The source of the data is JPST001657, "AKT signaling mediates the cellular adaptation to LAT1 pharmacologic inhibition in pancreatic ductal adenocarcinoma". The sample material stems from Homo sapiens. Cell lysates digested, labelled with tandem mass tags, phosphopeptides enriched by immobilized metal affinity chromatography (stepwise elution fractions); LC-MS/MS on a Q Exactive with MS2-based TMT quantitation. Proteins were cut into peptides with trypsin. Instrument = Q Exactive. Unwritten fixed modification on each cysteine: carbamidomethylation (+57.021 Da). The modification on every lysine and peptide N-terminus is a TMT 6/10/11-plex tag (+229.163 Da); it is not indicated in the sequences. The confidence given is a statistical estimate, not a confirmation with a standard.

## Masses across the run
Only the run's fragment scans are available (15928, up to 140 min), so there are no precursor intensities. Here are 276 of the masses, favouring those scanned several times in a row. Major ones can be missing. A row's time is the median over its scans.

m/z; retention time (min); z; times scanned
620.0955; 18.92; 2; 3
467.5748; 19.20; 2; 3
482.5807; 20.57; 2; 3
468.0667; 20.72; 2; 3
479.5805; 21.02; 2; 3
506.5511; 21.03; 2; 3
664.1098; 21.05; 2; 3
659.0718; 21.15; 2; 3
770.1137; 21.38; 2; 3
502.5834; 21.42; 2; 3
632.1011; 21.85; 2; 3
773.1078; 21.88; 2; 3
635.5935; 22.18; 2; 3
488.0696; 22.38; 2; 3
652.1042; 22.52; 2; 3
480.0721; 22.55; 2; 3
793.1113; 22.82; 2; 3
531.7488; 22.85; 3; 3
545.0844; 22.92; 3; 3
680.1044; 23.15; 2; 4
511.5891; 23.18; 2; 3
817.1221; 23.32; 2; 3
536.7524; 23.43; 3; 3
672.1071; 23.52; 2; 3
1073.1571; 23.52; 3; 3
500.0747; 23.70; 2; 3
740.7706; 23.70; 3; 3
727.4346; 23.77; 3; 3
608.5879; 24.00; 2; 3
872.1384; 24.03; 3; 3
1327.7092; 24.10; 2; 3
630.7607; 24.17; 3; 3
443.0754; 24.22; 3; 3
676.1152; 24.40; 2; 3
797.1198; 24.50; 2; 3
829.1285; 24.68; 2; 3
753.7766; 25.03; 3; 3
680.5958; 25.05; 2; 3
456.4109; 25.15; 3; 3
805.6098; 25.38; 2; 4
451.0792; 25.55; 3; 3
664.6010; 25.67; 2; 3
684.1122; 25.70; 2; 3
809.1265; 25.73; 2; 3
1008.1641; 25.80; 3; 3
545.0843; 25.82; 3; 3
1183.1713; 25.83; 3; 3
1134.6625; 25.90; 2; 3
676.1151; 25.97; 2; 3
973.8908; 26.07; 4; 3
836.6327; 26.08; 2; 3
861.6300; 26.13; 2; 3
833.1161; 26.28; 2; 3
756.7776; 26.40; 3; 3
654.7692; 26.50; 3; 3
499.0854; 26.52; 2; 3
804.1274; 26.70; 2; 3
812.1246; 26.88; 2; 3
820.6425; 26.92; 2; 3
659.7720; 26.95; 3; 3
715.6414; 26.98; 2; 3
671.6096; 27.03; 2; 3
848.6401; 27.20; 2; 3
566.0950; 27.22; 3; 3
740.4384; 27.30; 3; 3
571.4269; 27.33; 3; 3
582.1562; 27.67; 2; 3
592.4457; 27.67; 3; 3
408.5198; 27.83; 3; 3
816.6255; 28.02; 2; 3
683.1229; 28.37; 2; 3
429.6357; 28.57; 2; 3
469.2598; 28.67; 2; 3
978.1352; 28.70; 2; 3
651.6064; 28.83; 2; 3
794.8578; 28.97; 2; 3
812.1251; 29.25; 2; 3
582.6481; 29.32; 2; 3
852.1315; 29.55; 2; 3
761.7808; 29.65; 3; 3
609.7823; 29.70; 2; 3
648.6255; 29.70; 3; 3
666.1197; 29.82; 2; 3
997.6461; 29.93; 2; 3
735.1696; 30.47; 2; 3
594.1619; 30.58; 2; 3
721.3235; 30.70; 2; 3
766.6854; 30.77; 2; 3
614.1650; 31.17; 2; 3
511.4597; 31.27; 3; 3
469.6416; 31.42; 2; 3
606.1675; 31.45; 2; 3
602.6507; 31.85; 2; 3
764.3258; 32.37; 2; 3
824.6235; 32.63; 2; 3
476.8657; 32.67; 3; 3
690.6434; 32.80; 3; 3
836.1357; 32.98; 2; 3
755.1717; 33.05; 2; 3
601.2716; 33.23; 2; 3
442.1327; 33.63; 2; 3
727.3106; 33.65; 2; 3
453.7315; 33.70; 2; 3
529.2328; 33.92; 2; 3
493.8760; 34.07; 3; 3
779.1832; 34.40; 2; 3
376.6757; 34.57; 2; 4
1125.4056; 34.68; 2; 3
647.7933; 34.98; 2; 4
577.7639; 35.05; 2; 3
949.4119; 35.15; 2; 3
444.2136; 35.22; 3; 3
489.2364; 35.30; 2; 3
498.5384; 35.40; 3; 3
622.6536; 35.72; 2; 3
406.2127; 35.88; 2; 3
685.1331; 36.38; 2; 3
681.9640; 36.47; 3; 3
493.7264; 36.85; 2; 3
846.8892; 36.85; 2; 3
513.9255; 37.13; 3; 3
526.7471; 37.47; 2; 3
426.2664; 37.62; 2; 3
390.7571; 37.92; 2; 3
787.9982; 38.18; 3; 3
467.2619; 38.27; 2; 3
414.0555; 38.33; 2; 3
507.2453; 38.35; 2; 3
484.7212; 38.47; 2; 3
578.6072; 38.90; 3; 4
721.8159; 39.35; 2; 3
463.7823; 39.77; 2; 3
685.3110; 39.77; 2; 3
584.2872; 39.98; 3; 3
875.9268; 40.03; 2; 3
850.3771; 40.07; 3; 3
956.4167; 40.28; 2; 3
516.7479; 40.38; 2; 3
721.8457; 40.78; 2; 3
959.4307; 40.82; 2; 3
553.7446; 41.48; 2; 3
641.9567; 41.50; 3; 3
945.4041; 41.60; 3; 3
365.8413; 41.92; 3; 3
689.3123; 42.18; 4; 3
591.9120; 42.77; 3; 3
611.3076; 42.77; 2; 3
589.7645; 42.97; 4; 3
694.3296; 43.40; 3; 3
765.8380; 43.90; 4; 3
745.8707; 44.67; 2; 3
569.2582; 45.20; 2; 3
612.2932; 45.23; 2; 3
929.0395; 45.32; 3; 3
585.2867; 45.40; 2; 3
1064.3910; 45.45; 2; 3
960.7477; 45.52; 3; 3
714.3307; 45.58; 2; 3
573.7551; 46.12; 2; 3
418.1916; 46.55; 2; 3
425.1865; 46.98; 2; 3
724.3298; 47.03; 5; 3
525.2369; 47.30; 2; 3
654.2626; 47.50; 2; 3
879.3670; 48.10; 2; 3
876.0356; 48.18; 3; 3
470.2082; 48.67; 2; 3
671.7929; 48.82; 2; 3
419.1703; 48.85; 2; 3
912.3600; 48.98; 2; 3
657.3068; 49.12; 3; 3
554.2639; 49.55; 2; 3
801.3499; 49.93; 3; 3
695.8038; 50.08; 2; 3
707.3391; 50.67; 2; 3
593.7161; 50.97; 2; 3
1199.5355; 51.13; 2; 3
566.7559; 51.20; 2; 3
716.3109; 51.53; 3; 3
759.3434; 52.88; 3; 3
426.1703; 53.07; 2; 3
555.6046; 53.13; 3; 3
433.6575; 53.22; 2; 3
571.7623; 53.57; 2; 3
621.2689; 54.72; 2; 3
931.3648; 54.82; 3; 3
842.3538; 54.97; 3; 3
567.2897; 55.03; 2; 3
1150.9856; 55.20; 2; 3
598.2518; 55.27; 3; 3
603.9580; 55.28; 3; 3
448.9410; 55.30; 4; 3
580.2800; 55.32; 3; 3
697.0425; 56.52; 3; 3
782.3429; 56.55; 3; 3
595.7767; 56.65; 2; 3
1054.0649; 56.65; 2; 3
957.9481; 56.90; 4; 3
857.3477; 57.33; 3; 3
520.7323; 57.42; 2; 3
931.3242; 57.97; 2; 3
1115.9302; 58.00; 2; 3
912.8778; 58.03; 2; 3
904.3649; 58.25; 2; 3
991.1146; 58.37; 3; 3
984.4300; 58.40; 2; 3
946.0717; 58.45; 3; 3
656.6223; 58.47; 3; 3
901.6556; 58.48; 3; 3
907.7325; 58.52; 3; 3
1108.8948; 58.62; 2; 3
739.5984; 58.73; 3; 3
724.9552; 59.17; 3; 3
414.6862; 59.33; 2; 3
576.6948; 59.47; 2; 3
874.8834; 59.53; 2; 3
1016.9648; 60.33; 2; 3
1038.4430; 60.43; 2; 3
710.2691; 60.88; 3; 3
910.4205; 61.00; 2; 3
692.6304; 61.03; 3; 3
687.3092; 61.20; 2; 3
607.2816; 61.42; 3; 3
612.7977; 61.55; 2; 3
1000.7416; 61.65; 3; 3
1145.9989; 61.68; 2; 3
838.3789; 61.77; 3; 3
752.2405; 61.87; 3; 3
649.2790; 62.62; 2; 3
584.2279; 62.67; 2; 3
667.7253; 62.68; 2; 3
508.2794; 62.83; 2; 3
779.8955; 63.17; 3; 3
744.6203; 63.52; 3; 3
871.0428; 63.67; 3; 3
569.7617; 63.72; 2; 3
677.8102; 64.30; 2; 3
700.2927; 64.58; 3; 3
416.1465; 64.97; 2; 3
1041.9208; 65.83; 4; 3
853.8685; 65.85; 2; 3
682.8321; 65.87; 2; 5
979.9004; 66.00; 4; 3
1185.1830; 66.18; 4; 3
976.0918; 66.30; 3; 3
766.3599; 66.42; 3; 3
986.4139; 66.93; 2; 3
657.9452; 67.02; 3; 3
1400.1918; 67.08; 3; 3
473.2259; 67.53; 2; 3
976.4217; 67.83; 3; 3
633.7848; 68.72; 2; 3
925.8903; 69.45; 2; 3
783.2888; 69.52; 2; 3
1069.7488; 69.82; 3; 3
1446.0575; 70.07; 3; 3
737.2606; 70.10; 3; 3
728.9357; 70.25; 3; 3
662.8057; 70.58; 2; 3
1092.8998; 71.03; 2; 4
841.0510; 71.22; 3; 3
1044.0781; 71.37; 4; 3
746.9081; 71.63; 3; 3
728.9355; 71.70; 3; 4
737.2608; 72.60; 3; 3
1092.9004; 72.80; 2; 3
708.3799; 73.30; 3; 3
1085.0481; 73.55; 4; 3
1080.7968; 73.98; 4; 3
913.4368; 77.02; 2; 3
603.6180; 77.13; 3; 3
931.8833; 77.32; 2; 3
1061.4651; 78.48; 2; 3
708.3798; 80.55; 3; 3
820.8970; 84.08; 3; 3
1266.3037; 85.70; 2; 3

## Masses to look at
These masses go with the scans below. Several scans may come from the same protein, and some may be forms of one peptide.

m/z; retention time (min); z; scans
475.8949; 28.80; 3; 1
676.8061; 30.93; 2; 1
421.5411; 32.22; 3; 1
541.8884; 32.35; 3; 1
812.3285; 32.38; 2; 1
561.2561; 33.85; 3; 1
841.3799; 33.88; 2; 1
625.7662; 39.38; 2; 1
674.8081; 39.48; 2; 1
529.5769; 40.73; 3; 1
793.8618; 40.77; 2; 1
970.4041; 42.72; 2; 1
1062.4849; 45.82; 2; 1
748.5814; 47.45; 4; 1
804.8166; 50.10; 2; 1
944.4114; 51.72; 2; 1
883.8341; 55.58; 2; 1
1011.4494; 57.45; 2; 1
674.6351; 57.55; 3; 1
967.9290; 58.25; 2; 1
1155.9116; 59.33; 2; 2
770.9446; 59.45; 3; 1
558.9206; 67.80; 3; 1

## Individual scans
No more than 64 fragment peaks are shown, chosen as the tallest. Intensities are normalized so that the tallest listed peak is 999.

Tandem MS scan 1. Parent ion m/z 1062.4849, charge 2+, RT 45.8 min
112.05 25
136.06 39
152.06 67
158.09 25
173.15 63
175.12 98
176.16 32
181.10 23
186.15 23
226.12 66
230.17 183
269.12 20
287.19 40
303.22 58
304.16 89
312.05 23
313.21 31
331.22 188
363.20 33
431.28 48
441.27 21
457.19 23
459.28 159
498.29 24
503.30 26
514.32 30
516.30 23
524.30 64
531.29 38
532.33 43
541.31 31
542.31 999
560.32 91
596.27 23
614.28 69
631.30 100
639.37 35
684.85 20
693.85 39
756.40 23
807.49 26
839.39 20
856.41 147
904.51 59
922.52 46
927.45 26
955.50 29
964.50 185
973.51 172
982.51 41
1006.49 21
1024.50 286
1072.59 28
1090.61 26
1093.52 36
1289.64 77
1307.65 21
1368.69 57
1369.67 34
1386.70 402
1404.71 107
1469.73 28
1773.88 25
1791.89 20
Ion assignments:
m/z 175.12: y1
m/z 304.16: y2
m/z 631.30: y5
m/z 856.41: y7
m/z 927.45: y8
m/z 1024.50: y9
m/z 331.22: b1
m/z 459.28: b2
m/z 158.09: y1-NH3
m/z 614.28: y5-NH3
m/z 839.39: y7-NH3
m/z 1006.49: y9-H2O
m/z 1093.52: y10-H3PO4
m/z 1289.64: y12-H3PO4
m/z 1386.70: y13-H3PO4
m/z 693.85: y13-H3PO4²⁺
m/z 441.27: b2-H2O
m/z 542.31: b3-H3PO4
m/z 639.37: b4-H3PO4
m/z 303.22: a1
m/z 431.28: a2
m/z 226.12: internal PQ
m/z 457.19: internal PTEE
m/z 230.17: cleaved tag
Call: TQT[Phospho]PPVS[Phospho]PAPQPTEER 0.99

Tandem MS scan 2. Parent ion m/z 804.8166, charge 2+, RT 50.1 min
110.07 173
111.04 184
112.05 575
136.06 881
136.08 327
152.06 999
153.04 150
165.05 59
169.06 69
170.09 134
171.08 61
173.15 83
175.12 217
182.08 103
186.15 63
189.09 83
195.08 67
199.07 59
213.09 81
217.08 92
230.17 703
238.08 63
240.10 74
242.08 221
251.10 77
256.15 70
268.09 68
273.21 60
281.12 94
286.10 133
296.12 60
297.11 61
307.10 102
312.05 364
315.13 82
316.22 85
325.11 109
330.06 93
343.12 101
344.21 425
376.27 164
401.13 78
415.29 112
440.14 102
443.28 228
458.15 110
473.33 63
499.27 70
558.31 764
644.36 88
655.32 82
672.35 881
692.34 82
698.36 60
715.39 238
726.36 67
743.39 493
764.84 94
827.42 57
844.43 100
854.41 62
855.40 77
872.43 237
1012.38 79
Ion assignments:
m/z 182.08: y1
m/z 297.11: y2
m/z 344.21: b1
m/z 443.28: b2
m/z 558.31: b3
m/z 672.35: b4
m/z 743.39: b5
m/z 872.43: b6
m/z 655.32: b4-NH3
m/z 726.36: b5-NH3
m/z 854.41: b6-H2O
m/z 855.40: b6-NH3
m/z 316.22: a1
m/z 415.29: a2
m/z 644.36: a4
m/z 715.39: a5
m/z 844.43: a6
m/z 315.13: internal NAE
m/z 136.08: Imm-Y
m/z 230.17: cleaved tag
Call: NVDNAEGS[Phospho]DTDY 0.80; else NVDNAEGSDT[Phospho]DY 0.15
The site of the modification is ambiguous.

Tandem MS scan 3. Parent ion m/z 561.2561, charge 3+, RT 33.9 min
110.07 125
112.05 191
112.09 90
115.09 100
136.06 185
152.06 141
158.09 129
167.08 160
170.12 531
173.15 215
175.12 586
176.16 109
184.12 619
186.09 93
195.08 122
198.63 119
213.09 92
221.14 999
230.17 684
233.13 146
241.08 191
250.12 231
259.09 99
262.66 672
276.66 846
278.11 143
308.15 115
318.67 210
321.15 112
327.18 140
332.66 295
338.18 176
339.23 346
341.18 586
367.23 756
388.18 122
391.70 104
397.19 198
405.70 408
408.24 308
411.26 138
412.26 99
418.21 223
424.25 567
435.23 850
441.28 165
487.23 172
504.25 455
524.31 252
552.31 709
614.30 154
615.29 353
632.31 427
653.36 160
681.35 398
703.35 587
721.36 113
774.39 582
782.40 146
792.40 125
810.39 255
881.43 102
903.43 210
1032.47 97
Ion assignments:
m/z 175.12: y1
m/z 338.18: y2
m/z 435.23: y3
m/z 367.23: b1
m/z 184.12: b1²⁺
m/z 424.25: b2
m/z 552.31: b3
m/z 276.66: b3²⁺
m/z 681.35: b4
m/z 341.18: b4²⁺
m/z 810.39: b5
m/z 405.70: b5²⁺
m/z 881.43: b6
m/z 158.09: y1-NH3
m/z 321.15: y2-NH3
m/z 418.21: y3-NH3
m/z 504.25: y4-H3PO4
m/z 632.31: y5-H3PO4
m/z 703.35: y6-H3PO4
m/z 774.39: y7-H3PO4
m/z 903.43: y8-H3PO4
m/z 1032.47: y9-H3PO4
m/z 332.66: b4-NH3²⁺
m/z 397.19: b5-NH3²⁺
m/z 339.23: a1
m/z 524.31: a3
m/z 653.36: a4
m/z 782.40: a5
m/z 186.09: internal GQ
m/z 241.08: internal EE-H2O
m/z 259.09: internal EE
m/z 110.07: Imm-H
m/z 112.09: Imm-R-NH3
m/z 230.17: cleaved tag
Call: HGQEEAAQS[Phospho]PYR 0.99

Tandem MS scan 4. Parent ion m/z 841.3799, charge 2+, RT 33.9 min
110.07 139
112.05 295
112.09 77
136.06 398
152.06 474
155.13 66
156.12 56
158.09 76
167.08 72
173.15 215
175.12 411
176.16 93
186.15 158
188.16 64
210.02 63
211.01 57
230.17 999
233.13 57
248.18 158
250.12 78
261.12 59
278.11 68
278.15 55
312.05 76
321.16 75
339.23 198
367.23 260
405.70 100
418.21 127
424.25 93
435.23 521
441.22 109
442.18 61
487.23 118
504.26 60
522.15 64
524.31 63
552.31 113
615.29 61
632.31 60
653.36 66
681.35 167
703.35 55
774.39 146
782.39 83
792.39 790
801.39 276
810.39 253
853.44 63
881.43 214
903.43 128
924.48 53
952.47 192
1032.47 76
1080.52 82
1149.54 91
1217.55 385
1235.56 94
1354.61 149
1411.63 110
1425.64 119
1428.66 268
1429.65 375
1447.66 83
Same neutral mass as scan 3, at another charge and at about the same time. The peaks in common include scan 3's b1, b2, b3, b4, b5, b6, y1 and y3.
Ion assignments:
m/z 175.12: y1
m/z 435.23: y3
m/z 367.23: b1
m/z 424.25: b2
m/z 552.31: b3
m/z 681.35: b4
m/z 810.39: b5
m/z 881.43: b6
m/z 441.22: b6²⁺
m/z 952.47: b7
m/z 1080.52: b8
m/z 158.09: y1-NH3
m/z 321.16: y2-NH3
m/z 418.21: y3-NH3
m/z 504.26: y4-H3PO4
m/z 632.31: y5-H3PO4
m/z 703.35: y6-H3PO4
m/z 774.39: y7-H3PO4
m/z 903.43: y8-H3PO4
m/z 1032.47: y9-H3PO4
m/z 1217.55: y11-H3PO4
m/z 1149.54: b9-H3PO4
m/z 339.23: a1
m/z 524.31: a3
m/z 653.36: a4
m/z 782.39: a5
m/z 853.44: a6
m/z 924.48: a7
m/z 792.39: precursor-H3PO4²⁺
m/z 233.13: internal PY-CO
m/z 261.12: internal PY
m/z 110.07: Imm-H
m/z 112.09: Imm-R-NH3
m/z 230.17: cleaved tag
Call: HGQEEAAQS[Phospho]PYR 0.99

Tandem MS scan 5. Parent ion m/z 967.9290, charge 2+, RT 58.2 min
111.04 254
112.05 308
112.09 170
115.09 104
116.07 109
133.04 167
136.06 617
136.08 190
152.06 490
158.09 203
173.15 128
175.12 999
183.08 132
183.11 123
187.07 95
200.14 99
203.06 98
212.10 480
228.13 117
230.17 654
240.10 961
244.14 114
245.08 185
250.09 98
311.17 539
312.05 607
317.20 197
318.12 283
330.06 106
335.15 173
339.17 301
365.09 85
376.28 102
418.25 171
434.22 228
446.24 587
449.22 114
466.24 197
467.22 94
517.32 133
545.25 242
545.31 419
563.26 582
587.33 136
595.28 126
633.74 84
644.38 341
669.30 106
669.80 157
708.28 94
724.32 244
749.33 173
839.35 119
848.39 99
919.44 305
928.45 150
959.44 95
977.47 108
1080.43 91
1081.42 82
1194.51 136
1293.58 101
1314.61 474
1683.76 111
Ion assignments:
m/z 175.12: y1
m/z 466.24: y3
m/z 595.28: y4
m/z 724.32: y5
m/z 839.35: y6
m/z 317.20: b1
m/z 446.24: b2
m/z 545.31: b3
m/z 644.38: b4
m/z 158.09: y1-NH3
m/z 449.22: y3-NH3
m/z 1080.43: y9-H3PO4
m/z 418.25: a2
m/z 517.32: a3
m/z 112.09: Imm-R-NH3
m/z 136.08: Imm-Y
m/z 230.17: cleaved tag
Call: SEVVLS[Phospho]GDDEEYQR 0.99

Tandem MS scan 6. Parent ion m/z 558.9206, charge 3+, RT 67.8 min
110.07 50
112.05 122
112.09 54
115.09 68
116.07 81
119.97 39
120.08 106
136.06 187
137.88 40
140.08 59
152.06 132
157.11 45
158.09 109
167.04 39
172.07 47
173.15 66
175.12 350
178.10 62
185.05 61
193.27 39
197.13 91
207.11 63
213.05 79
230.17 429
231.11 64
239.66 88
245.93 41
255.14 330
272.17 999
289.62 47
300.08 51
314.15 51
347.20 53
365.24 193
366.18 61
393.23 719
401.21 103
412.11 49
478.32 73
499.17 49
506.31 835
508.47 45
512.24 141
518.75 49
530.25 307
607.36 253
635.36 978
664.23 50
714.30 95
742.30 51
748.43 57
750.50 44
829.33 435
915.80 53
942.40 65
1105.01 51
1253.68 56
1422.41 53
Ion assignments:
m/z 175.12: y1
m/z 272.17: y2
m/z 401.21: y3
m/z 530.25: y4
m/z 393.23: b1
m/z 506.31: b2
m/z 635.36: b3
m/z 748.43: b4
m/z 157.11: y1-H2O
m/z 158.09: y1-NH3
m/z 255.14: y2-NH3
m/z 512.24: y4-H2O
m/z 714.30: y6-H3PO4
m/z 829.33: y7-H3PO4
m/z 942.40: y8-H3PO4
m/z 365.24: a1
m/z 478.32: a2
m/z 607.36: a3
m/z 112.09: Imm-R-NH3
m/z 230.17: cleaved tag
Call: YIEIDS[Phospho]DEEPR 0.99

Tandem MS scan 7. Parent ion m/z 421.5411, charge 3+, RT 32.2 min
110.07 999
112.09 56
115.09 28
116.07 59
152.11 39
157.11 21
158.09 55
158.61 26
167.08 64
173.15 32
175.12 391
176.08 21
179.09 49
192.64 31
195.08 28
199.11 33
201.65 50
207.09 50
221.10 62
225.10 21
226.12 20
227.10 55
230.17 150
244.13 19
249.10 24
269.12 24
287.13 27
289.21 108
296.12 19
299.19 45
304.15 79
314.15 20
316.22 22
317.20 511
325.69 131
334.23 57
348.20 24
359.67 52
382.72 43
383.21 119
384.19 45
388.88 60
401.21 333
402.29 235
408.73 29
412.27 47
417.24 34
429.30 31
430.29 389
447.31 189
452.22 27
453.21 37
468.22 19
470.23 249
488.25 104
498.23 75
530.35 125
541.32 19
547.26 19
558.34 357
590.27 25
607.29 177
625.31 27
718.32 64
Ion assignments:
m/z 175.12: y1
m/z 401.21: y3
m/z 317.20: b1
m/z 430.29: b2
m/z 558.34: b3
m/z 348.20: b4²⁺
m/z 157.11: y1-H2O
m/z 158.09: y1-NH3
m/z 287.13: y2-NH3
m/z 383.21: y3-H2O
m/z 384.19: y3-NH3
m/z 470.23: y4-H3PO4
m/z 607.29: y5-H3PO4
m/z 304.15: y5-H3PO4²⁺
m/z 412.27: b2-H2O
m/z 541.32: b3-NH3
m/z 382.72: b5-H3PO4²⁺
m/z 289.21: a1
m/z 402.29: a2
m/z 530.35: a3
m/z 388.88: precursor-H3PO4³⁺
m/z 199.11: internal PE-CO
m/z 227.10: internal PE
m/z 110.07: Imm-H
m/z 112.09: Imm-R-NH3
m/z 230.17: cleaved tag
Call: SIQHS[Phospho]PER 0.99

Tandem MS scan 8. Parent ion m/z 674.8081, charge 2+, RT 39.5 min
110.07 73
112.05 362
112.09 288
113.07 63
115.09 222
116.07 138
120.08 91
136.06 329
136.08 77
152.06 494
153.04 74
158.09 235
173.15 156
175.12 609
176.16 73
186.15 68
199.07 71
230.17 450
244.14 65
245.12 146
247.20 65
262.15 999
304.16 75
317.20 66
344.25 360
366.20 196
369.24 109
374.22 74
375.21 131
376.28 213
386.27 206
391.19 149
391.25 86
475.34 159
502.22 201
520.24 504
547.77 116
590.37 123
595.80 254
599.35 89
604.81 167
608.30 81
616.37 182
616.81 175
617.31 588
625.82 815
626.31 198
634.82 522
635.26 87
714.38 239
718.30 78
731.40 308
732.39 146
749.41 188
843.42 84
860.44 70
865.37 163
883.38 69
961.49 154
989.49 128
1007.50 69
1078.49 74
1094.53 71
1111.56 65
Ion assignments:
m/z 175.12: y1
m/z 262.15: y2
m/z 391.19: y3
m/z 520.24: y4
m/z 635.26: y5
m/z 386.27: b1
m/z 158.09: y1-NH3
m/z 244.14: y2-H2O
m/z 245.12: y2-NH3
m/z 502.22: y4-H2O
m/z 718.30: y6-H3PO4
m/z 865.37: y7-H3PO4
m/z 616.37: b3-H3PO4
m/z 731.40: b4-H3PO4
m/z 366.20: b4-H3PO4²⁺
m/z 860.44: b5-H3PO4
m/z 989.49: b6-H3PO4
m/z 625.82: precursor-H3PO4²⁺
m/z 112.09: Imm-R-NH3
m/z 120.08: Imm-F
m/z 230.17: cleaved tag
Call: RFT[Phospho]DEESR 0.99

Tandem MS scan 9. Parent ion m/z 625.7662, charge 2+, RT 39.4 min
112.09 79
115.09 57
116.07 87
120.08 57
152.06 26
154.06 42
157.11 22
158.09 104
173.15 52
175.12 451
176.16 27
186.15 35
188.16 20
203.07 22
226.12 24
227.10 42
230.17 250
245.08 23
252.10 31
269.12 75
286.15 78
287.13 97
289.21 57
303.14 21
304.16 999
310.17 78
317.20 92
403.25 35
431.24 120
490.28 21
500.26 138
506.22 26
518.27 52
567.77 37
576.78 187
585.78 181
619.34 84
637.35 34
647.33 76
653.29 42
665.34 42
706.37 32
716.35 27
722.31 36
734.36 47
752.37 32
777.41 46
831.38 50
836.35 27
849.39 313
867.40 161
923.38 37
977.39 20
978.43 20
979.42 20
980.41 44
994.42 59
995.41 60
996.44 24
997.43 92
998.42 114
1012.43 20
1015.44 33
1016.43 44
Ion assignments:
m/z 175.12: y1
m/z 304.16: y2
m/z 506.22: y4
m/z 653.29: y5
m/z 317.20: b1
m/z 431.24: b2
m/z 157.11: y1-H2O
m/z 158.09: y1-NH3
m/z 286.15: y2-H2O
m/z 287.13: y2-NH3
m/z 722.31: y6-H3PO4
m/z 836.35: y7-H3PO4
m/z 500.26: b3-H3PO4
m/z 647.33: b4-H3PO4
m/z 734.36: b5-H3PO4
m/z 849.39: b6-H3PO4
m/z 978.43: b7-H3PO4
m/z 289.21: a1
m/z 403.25: a2
m/z 576.78: precursor-H3PO4²⁺
m/z 203.07: internal SD
m/z 245.08: internal DE
m/z 112.09: Imm-R-NH3
m/z 120.08: Imm-F
m/z 230.17: cleaved tag
Call: SNS[Phospho]FSDER 0.90; else SNSFS[Phospho]DER 0.05
The site of the modification is ambiguous.

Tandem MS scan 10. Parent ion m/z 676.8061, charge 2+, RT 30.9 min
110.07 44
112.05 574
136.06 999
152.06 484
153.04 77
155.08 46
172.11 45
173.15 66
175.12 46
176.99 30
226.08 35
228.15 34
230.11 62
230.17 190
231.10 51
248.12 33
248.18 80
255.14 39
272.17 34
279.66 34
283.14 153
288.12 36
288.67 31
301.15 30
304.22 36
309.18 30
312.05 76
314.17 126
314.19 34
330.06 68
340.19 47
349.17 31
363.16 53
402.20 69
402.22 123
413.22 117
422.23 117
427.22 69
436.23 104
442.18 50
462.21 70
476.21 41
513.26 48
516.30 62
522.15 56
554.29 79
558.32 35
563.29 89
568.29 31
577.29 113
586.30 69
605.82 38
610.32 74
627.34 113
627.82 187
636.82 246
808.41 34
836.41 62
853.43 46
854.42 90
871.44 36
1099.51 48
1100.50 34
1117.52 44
Ion assignments:
m/z 248.12: y2
m/z 402.20: y4
m/z 402.22: b2
m/z 558.32: b3
m/z 476.21: b6²⁺
m/z 230.11: y2-H2O
m/z 231.10: y2-NH3
m/z 288.12: y3-NH3
m/z 627.34: b4-H3PO4
m/z 853.43: b6-H3PO4
m/z 427.22: b6-H3PO4²⁺
m/z 568.29: b9-H3PO4²⁺
m/z 627.82: precursor-H3PO4²⁺
m/z 230.17: cleaved tag
Call: GDRS[Phospho]PEPGQT 0.90

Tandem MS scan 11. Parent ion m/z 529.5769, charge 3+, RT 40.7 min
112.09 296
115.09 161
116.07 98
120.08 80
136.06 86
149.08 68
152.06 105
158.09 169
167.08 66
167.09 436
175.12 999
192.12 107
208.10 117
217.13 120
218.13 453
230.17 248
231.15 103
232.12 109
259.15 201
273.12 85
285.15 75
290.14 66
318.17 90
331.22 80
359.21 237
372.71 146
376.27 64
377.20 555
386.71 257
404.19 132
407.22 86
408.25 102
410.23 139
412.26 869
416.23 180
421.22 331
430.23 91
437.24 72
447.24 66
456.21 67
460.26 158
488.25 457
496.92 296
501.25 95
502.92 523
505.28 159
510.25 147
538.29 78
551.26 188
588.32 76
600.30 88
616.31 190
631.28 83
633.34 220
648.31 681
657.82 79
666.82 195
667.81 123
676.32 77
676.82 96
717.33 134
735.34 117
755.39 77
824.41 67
Ion assignments:
m/z 175.12: y1
m/z 290.14: y2
m/z 404.19: y3
m/z 551.26: y4
m/z 648.31: y5
m/z 359.21: b1
m/z 488.25: b2
m/z 616.31: b3
m/z 386.71: b4²⁺
m/z 158.09: y1-NH3
m/z 273.12: y2-NH3
m/z 631.28: y5-NH3
m/z 717.33: y6-H3PO4
m/z 501.25: y8-H3PO4²⁺
m/z 755.39: b4-NH3
m/z 421.22: b5-H3PO4²⁺
m/z 600.30: b8-H3PO4²⁺
m/z 657.82: b9-H3PO4²⁺
m/z 331.22: a1
m/z 460.26: a2
m/z 588.32: a3
m/z 496.92: precursor-H3PO4³⁺
m/z 112.09: Imm-R-NH3
m/z 120.08: Imm-F
m/z 230.17: cleaved tag
Call: EEQRS[Phospho]PFNDR 0.99

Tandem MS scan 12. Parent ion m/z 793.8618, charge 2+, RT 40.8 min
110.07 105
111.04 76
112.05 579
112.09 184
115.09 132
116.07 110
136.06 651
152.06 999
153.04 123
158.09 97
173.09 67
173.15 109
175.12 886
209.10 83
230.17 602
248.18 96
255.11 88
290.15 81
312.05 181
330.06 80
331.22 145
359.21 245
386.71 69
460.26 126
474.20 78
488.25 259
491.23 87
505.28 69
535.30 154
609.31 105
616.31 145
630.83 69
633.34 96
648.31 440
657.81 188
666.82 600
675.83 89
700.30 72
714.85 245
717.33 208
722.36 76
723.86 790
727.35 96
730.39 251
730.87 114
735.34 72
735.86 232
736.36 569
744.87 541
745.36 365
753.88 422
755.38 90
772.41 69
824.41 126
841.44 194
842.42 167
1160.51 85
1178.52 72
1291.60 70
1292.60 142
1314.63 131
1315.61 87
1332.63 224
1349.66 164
The same neutral mass as scan 11, in a different charge state and at about the same time. Shared peaks include that scan's b1, b2, b3, y1, y2 and y5.
Ion assignments:
m/z 175.12: y1
m/z 290.15: y2
m/z 648.31: y5
m/z 359.21: b1
m/z 488.25: b2
m/z 616.31: b3
m/z 772.41: b4
m/z 158.09: y1-NH3
m/z 717.33: y6-H3PO4
m/z 755.38: b4-NH3
m/z 841.44: b5-H3PO4
m/z 1314.63: b9-H3PO4
m/z 657.81: b9-H3PO4²⁺
m/z 331.22: a1
m/z 460.26: a2
m/z 744.87: precursor-H3PO4²⁺
m/z 474.20: internal PFND
m/z 112.09: Imm-R-NH3
m/z 230.17: cleaved tag
Call: EEQRS[Phospho]PFNDR 0.99

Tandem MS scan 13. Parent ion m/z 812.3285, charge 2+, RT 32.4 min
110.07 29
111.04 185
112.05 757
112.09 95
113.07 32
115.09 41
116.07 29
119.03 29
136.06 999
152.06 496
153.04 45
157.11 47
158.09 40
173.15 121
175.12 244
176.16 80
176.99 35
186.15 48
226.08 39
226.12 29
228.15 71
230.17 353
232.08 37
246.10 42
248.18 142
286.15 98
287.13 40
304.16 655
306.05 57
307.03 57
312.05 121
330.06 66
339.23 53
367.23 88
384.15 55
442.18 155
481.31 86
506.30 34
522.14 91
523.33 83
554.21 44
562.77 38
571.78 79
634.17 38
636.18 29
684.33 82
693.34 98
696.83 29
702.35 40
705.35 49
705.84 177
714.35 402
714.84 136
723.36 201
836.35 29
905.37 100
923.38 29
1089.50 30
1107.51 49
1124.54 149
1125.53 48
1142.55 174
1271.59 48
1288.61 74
Ion assignments:
m/z 175.12: y1
m/z 304.16: y2
m/z 367.23: b1
m/z 523.33: b2
m/z 157.11: y1-H2O
m/z 158.09: y1-NH3
m/z 286.15: y2-H2O
m/z 287.13: y2-NH3
m/z 836.35: y7-H3PO4
m/z 506.30: b2-NH3
m/z 1107.51: b7-H3PO4
m/z 339.23: a1
m/z 110.07: Imm-H
m/z 112.09: Imm-R-NH3
m/z 230.17: cleaved tag
Call: HRS[Phospho]NSFS[Phospho]DER 0.55; else HRS[Phospho]NS[Phospho]FSDER 0.35
The site of the modification is ambiguous.

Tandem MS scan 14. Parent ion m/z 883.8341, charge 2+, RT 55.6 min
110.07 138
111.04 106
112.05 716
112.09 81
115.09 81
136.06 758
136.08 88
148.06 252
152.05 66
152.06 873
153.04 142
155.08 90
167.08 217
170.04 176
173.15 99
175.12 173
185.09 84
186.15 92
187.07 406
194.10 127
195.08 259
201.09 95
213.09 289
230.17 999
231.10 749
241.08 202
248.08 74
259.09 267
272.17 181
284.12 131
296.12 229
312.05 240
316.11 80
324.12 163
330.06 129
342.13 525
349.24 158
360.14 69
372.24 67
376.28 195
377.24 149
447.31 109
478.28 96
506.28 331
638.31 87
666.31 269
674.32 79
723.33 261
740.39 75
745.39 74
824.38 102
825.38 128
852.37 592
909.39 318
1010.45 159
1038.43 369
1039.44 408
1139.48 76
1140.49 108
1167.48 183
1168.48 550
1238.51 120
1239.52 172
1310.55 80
Ion assignments:
m/z 148.06: y1
m/z 377.24: b1
m/z 506.28: b2
m/z 666.31: b3
m/z 723.33: b4
m/z 852.37: b5
m/z 909.39: b6
m/z 1038.43: b7
m/z 1167.48: b8
m/z 1238.51: b9
m/z 231.10: y2-H3PO4
m/z 360.14: y3-H3PO4
m/z 349.24: a1
m/z 478.28: a2
m/z 638.31: a3
m/z 824.38: a5
m/z 1010.45: a7
m/z 1139.48: a8
m/z 316.11: internal EGE
m/z 230.17: cleaved tag
m/z 1039.44: b7 iso1
m/z 1239.52: b9 iso1
Call: FECGEGEEAAET[Phospho]E 0.99

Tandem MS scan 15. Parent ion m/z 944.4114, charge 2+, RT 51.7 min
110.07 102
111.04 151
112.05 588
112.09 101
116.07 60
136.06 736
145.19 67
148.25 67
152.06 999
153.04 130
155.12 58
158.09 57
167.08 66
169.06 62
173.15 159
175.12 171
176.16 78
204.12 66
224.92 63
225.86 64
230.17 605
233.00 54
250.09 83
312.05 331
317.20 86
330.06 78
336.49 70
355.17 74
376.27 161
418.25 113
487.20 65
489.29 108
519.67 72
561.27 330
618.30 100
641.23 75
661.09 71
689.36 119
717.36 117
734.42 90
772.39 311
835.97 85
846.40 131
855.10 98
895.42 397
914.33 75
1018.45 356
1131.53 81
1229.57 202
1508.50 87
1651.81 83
Ion assignments:
m/z 175.12: y1
m/z 317.20: b1
m/z 561.27: b3
m/z 618.30: b4
m/z 717.36: b5
m/z 846.40: b6
m/z 1018.45: b8
m/z 1131.53: b9
m/z 158.09: y1-NH3
m/z 772.39: y7-H3PO4
m/z 1229.57: y12-H3PO4
m/z 418.25: a2
m/z 689.36: a5
m/z 895.42: precursor-H3PO4²⁺
m/z 112.09: Imm-R-NH3
m/z 230.17: cleaved tag
Call: SEDGVEGDLGETQS[Phospho]R 0.60; else SEDGVEGDLGET[Phospho]QSR 0.35
The site of the modification is ambiguous.

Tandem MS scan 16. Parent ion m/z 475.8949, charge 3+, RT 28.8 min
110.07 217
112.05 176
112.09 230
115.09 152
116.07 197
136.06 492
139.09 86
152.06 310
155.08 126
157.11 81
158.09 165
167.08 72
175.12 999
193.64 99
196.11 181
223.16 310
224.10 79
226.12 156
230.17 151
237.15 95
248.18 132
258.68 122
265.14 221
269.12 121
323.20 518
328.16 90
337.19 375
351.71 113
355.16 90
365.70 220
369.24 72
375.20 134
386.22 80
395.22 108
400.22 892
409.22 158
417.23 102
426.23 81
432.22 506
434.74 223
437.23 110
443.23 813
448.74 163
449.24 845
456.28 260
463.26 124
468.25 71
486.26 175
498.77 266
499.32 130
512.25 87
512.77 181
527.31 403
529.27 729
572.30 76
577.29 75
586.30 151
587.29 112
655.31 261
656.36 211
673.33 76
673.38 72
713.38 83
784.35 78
Ion assignments:
m/z 175.12: y1
m/z 375.20: y3
m/z 432.22: y4
m/z 529.27: y5
m/z 265.14: y5²⁺
m/z 193.64: b1²⁺
m/z 237.15: b2²⁺
m/z 673.38: b4
m/z 337.19: b4²⁺
m/z 365.70: b5²⁺
m/z 157.11: y1-H2O
m/z 158.09: y1-NH3
m/z 512.25: y5-NH3
m/z 655.31: y7-H3PO4
m/z 328.16: y7-H3PO4²⁺
m/z 784.35: y8-H3PO4
m/z 456.28: b2-NH3
m/z 527.31: b3-NH3
m/z 656.36: b4-NH3
m/z 713.38: b5-NH3
m/z 400.22: b6-H3PO4²⁺
m/z 448.74: b7-H3PO4²⁺
m/z 512.77: b9-H3PO4²⁺
m/z 577.29: b10-H3PO4²⁺
m/z 443.23: precursor-H3PO4³⁺
m/z 155.08: internal PG
m/z 226.12: internal PGA
m/z 355.16: internal PGAE
m/z 112.09: Imm-R-NH3
m/z 230.17: cleaved tag
Call: RSAEGS[Phospho]PGAER 0.99

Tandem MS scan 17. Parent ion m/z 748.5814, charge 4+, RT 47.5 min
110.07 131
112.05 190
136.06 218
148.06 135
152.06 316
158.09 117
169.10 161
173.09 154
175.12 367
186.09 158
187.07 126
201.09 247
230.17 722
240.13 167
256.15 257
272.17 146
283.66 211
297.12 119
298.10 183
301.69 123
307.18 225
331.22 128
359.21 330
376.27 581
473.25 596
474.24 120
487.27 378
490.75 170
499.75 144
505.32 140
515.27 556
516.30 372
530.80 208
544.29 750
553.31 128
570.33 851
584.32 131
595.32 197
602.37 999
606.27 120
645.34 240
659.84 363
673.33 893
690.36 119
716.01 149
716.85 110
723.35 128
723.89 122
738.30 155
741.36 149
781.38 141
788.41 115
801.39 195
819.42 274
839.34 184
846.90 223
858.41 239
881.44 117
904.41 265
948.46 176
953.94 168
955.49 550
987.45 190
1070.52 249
Ion assignments:
m/z 175.12: y1
m/z 570.33: y5
m/z 955.49: y9
m/z 1070.52: y10
m/z 359.21: b1
m/z 473.25: b2
m/z 544.29: b3
m/z 673.33: b4
m/z 801.39: b5
m/z 858.41: b6
m/z 987.45: b7
m/z 158.09: y1-NH3
m/z 553.31: y5-NH3
m/z 716.85: y13-H3PO4²⁺
m/z 781.38: y14-H3PO4²⁺
m/z 846.90: y15-H3PO4²⁺
m/z 904.41: y16-H3PO4²⁺
m/z 953.94: y17-H3PO4²⁺
m/z 331.22: a1
m/z 516.30: a3
m/z 645.34: a4
m/z 169.10: internal PA
m/z 173.09: internal AE-CO
m/z 186.09: internal NA
m/z 187.07: internal GE
m/z 201.09: internal AE
m/z 110.07: Imm-H
m/z 230.17: cleaved tag
Call: ENAEQGEVDMES[Phospho]HRN[Deamidated]ANAEPAVQR 0.85; else other 0.15

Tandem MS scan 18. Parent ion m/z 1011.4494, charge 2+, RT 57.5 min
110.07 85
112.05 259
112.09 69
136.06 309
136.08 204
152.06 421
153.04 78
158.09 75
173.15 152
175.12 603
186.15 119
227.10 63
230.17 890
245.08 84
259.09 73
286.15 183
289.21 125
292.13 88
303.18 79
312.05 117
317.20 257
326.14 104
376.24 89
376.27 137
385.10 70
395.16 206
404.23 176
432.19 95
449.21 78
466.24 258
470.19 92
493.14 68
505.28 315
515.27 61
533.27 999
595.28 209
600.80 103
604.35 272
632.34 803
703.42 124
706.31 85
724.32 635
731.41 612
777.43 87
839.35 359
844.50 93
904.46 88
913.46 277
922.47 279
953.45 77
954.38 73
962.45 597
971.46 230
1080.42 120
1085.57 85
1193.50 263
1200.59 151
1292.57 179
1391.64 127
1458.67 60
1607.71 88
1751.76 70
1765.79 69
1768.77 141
Compared with scan 5, the neutral mass is about 87.04 Da heavier. The peaks in common include that scan's b1, y1, y3, y4, y5 and y6. Moved by the same mass: that scan's b2 to 533.27 (b3 here), b3 to 632.34 (b4 here), b4 to 731.41 (b5 here).
Ion assignments:
m/z 175.12: y1
m/z 303.18: y2
m/z 466.24: y3
m/z 595.28: y4
m/z 724.32: y5
m/z 839.35: y6
m/z 954.38: y7
m/z 317.20: b1
m/z 404.23: b2
m/z 533.27: b3
m/z 632.34: b4
m/z 731.41: b5
m/z 844.50: b6
m/z 158.09: y1-NH3
m/z 286.15: y2-NH3
m/z 449.21: y3-NH3
m/z 706.31: y5-H2O
m/z 1080.42: y9-H3PO4
m/z 1193.50: y10-H3PO4
m/z 1292.57: y11-H3PO4
m/z 1391.64: y12-H3PO4
m/z 1607.71: y14-H3PO4
m/z 515.27: b3-H2O
m/z 1085.57: b9-H3PO4
m/z 1200.59: b10-H3PO4
m/z 1458.67: b12-H3PO4
m/z 289.21: a1
m/z 376.24: a2
m/z 505.28: a3
m/z 604.35: a4
m/z 703.42: a5
m/z 962.45: precursor-H3PO4²⁺
m/z 245.08: internal DE
m/z 259.09: internal EE
m/z 292.13: internal YQ
m/z 112.09: Imm-R-NH3
m/z 136.08: Imm-Y
m/z 230.17: cleaved tag
Call: SSEVVLS[Phospho]GDDEEYQR 0.99

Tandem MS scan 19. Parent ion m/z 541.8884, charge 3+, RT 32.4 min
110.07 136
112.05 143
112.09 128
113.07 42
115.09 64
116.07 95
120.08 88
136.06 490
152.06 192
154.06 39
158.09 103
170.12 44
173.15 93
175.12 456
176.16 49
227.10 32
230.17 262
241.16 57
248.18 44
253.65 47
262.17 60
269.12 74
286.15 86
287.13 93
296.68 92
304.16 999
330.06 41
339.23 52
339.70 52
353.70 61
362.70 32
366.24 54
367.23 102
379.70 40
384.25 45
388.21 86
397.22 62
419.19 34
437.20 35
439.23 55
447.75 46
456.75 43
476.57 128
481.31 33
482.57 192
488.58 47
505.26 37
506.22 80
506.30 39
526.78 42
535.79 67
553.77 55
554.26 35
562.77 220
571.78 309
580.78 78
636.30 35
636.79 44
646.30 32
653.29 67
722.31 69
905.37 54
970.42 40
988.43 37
Relative to scan 9, this peptide measures about 373.13 Da heavier. Shared peaks include that scan's y1, y2, y4 and y5.
Ion assignments:
m/z 175.12: y1
m/z 304.16: y2
m/z 419.19: y3
m/z 506.22: y4
m/z 653.29: y5
m/z 367.23: b1
m/z 262.17: b2²⁺
m/z 158.09: y1-NH3
m/z 286.15: y2-H2O
m/z 287.13: y2-NH3
m/z 722.31: y6-H3PO4
m/z 506.30: b2-NH3
m/z 253.65: b2-NH3²⁺
m/z 296.68: b3-H3PO4²⁺
m/z 353.70: b4-H3PO4²⁺
m/z 437.20: b5-H3PO4²⁺
m/z 339.23: a1
m/z 110.07: Imm-H
m/z 112.09: Imm-R-NH3
m/z 120.08: Imm-F
m/z 230.17: cleaved tag
Call: HRS[Phospho]NS[Phospho]FSDER 0.99

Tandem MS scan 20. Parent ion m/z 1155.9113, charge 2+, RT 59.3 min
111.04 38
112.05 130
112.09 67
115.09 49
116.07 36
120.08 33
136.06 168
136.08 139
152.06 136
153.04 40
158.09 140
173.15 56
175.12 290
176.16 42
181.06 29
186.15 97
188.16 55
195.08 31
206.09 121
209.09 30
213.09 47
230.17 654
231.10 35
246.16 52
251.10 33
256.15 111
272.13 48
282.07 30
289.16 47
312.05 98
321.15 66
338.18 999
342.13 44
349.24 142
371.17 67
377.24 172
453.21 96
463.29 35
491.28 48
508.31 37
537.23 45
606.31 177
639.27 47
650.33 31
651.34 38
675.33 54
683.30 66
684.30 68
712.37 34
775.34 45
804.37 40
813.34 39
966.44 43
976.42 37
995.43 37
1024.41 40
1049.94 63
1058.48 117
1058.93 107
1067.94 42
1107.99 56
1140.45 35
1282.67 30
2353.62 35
Ion assignments:
m/z 175.12: y1
m/z 338.18: y2
m/z 453.21: y3
m/z 683.30: y5
m/z 377.24: b1
m/z 491.28: b2
m/z 606.31: b3
m/z 158.09: y1-NH3
m/z 321.15: y2-NH3
m/z 1024.41: y8-H3PO4
m/z 675.33: b4-H3PO4
m/z 804.37: b5-H3PO4
m/z 976.42: b7-H3PO4
m/z 349.24: a1
m/z 463.29: a2
m/z 213.09: internal ET-H2O
m/z 231.10: internal ET
m/z 112.09: Imm-R-NH3
m/z 120.08: Imm-F
m/z 136.08: Imm-Y
m/z 230.17: cleaved tag
Call: FNDS[Phospho]EGDDT[Phospho]EETEDYR 0.98

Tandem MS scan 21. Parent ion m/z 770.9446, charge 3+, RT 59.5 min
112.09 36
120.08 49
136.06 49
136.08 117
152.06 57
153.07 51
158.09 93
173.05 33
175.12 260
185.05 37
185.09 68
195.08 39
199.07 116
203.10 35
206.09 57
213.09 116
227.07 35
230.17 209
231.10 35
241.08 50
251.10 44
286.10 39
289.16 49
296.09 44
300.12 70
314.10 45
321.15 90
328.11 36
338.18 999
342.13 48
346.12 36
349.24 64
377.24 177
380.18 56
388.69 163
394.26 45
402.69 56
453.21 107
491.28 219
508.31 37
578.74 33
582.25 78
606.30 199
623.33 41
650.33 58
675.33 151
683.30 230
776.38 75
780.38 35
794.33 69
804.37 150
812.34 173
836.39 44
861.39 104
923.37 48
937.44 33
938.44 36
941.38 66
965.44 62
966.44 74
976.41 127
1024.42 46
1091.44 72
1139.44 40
Same neutral mass as scan 20, in a different charge state and at about the same time. Shared peaks include scan 20's b1, b2, b3, y1, y2, y3 and y5.
Ion assignments:
m/z 175.12: y1
m/z 338.18: y2
m/z 453.21: y3
m/z 582.25: y4
m/z 683.30: y5
m/z 812.34: y6
m/z 941.38: y7
m/z 377.24: b1
m/z 491.28: b2
m/z 606.30: b3
m/z 158.09: y1-NH3
m/z 321.15: y2-NH3
m/z 794.33: y6-H2O
m/z 923.37: y7-H2O
m/z 1024.42: y8-H3PO4
m/z 1139.44: y9-H3PO4
m/z 675.33: b4-H3PO4
m/z 804.37: b5-H3PO4
m/z 861.39: b6-H3PO4
m/z 976.41: b7-H3PO4
m/z 1091.44: b8-H3PO4
m/z 349.24: a1
m/z 173.05: internal GD
m/z 203.10: internal ET-CO
m/z 213.09: internal ET-H2O
m/z 231.10: internal ET
m/z 328.11: internal TED-H2O
m/z 346.12: internal TED
m/z 112.09: Imm-R-NH3
m/z 120.08: Imm-F
m/z 136.08: Imm-Y
m/z 230.17: cleaved tag
Call: FNDS[Phospho]EGDDT[Phospho]EETEDYR 0.99

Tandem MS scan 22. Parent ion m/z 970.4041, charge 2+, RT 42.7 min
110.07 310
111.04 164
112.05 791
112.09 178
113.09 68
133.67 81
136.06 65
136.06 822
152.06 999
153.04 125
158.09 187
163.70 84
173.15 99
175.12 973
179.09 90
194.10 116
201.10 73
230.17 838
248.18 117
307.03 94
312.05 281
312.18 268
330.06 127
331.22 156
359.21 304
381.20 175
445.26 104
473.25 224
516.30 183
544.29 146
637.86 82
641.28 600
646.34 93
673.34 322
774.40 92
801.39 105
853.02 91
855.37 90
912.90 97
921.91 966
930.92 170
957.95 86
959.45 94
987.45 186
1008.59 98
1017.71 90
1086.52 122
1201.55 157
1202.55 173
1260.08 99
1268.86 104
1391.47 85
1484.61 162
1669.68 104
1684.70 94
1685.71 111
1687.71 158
Against scan 17, the neutral mass is about 1051.50 Da lighter. Shared peaks include that scan's b1, b2, b3, b4, b5, b7 and y1.
Ion assignments:
m/z 175.12: y1
m/z 312.18: y2
m/z 359.21: b1
m/z 473.25: b2
m/z 544.29: b3
m/z 673.34: b4
m/z 801.39: b5
m/z 987.45: b7
m/z 1086.52: b8
m/z 1201.55: b9
m/z 158.09: y1-NH3
m/z 381.20: y3-H3PO4
m/z 641.28: y5-H3PO4
m/z 855.37: y7-H3PO4
m/z 331.22: a1
m/z 445.26: a2
m/z 516.30: a3
m/z 110.07: Imm-H
m/z 112.09: Imm-R-NH3
m/z 230.17: cleaved tag
m/z 1202.55: b9 iso1
Call: ENAEQGEVDMES[Phospho]HR 0.99

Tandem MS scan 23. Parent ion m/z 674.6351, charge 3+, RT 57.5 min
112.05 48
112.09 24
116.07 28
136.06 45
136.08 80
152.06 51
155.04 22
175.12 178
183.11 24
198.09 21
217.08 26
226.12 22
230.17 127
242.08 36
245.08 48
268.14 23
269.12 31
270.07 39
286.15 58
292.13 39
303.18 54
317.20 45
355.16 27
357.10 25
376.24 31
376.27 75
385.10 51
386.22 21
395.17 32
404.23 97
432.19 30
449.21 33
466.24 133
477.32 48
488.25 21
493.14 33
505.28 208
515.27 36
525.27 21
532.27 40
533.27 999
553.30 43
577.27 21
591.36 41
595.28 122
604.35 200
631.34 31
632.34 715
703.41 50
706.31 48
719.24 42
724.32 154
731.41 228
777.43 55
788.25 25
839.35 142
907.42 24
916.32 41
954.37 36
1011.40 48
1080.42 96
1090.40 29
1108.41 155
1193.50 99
The same neutral mass as scan 18, in a different charge state and at about the same time. Shared peaks include that scan's b5, y1, y2, y3, y4, y5, y6 and y7.
Ion assignments:
m/z 175.12: y1
m/z 303.18: y2
m/z 466.24: y3
m/z 595.28: y4
m/z 724.32: y5
m/z 839.35: y6
m/z 954.37: y7
m/z 1011.40: y8
m/z 317.20: b1
m/z 404.23: b2
m/z 533.27: b3
m/z 632.34: b4
m/z 731.41: b5
m/z 286.15: y2-NH3
m/z 449.21: y3-NH3
m/z 577.27: y4-H2O
m/z 706.31: y5-H2O
m/z 1080.42: y9-H3PO4
m/z 1193.50: y10-H3PO4
m/z 386.22: b2-H2O
m/z 515.27: b3-H2O
m/z 376.24: a2
m/z 505.28: a3
m/z 604.35: a4
m/z 703.41: a5
m/z 217.08: internal SE
m/z 245.08: internal DE
m/z 292.13: internal YQ
m/z 112.09: Imm-R-NH3
m/z 136.08: Imm-Y
m/z 230.17: cleaved tag
Call: SSEVVLS[Phospho]GDDEEYQR 0.99

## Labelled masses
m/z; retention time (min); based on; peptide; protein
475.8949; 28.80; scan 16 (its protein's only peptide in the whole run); RSAEGS[Phospho]PGAER; AKAP5 (rests on one peptide)
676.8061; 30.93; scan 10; GDRS[Phospho]PEPGQT; AHNAK
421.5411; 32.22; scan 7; SIQHS[Phospho]PER; BCLAF1
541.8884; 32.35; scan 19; HRS[Phospho]NS[Phospho]FSDER; AHNAK
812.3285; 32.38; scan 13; HRS[Phospho]NSFS[Phospho]DER (site uncertain); AHNAK
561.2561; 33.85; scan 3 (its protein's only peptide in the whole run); HGQEEAAQS[Phospho]PYR; FBXO6 (rests on one peptide)
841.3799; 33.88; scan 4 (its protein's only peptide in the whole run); HGQEEAAQS[Phospho]PYR; FBXO6 (rests on one peptide)
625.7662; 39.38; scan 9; SNS[Phospho]FSDER (site uncertain); AHNAK
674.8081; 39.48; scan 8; RFT[Phospho]DEESR; BCLAF1
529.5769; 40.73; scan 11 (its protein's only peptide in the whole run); EEQRS[Phospho]PFNDR; PCF11 (rests on one peptide)
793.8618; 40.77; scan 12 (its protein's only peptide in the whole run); EEQRS[Phospho]PFNDR; PCF11 (rests on one peptide)
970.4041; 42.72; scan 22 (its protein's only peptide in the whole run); ENAEQGEVDMES[Phospho]HR; CD99 (rests on one peptide)
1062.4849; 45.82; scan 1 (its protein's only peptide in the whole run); TQT[Phospho]PPVS[Phospho]PAPQPTEER; CTTN (rests on one peptide)
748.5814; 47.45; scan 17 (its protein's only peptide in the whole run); ENAEQGEVDMES[Phospho]HRN[Deamidated]ANAEPAVQR; CD99 (rests on one peptide)
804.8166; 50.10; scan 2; NVDNAEGS[Phospho]DTDY (site uncertain); HERC1
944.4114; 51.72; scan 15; SEDGVEGDLGETQS[Phospho]R (site uncertain); AHNAK
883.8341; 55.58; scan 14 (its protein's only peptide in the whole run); FECGEGEEAAET[Phospho]E; TSFM (rests on one peptide)
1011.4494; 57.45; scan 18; SSEVVLS[Phospho]GDDEEYQR; AHNAK
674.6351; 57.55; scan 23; SSEVVLS[Phospho]GDDEEYQR; AHNAK
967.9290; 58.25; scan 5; SEVVLS[Phospho]GDDEEYQR; AHNAK
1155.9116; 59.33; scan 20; FNDS[Phospho]EGDDT[Phospho]EETEDYR; BCLAF1
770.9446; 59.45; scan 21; FNDS[Phospho]EGDDT[Phospho]EETEDYR; BCLAF1
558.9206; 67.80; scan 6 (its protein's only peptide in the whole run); YIEIDS[Phospho]DEEPR; SDAD1 (rests on one peptide)

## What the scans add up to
- Scans 5, 9, 10, 13, 15, 18, 19 and 23: 6 peptides of Neuroblast differentiation-associated protein AHNAK (AHNAK, Q09666). These scans cover residues 90-99, 109-123, 135-149 and 5778-5787 of its 5890 residues.
- Scans 7, 8, 20 and 21: 3 peptides of Bcl-2-associated transcription factor 1 (BCLAF1, Q9NYF8). These scans cover residues 264-271, 339-346 and 394-409 of its 920 residues.
- Scans 17 and 22: 2 peptides of CD99 antigen (CD99, P14209). These scans cover residues 157-180 of its 185 residues.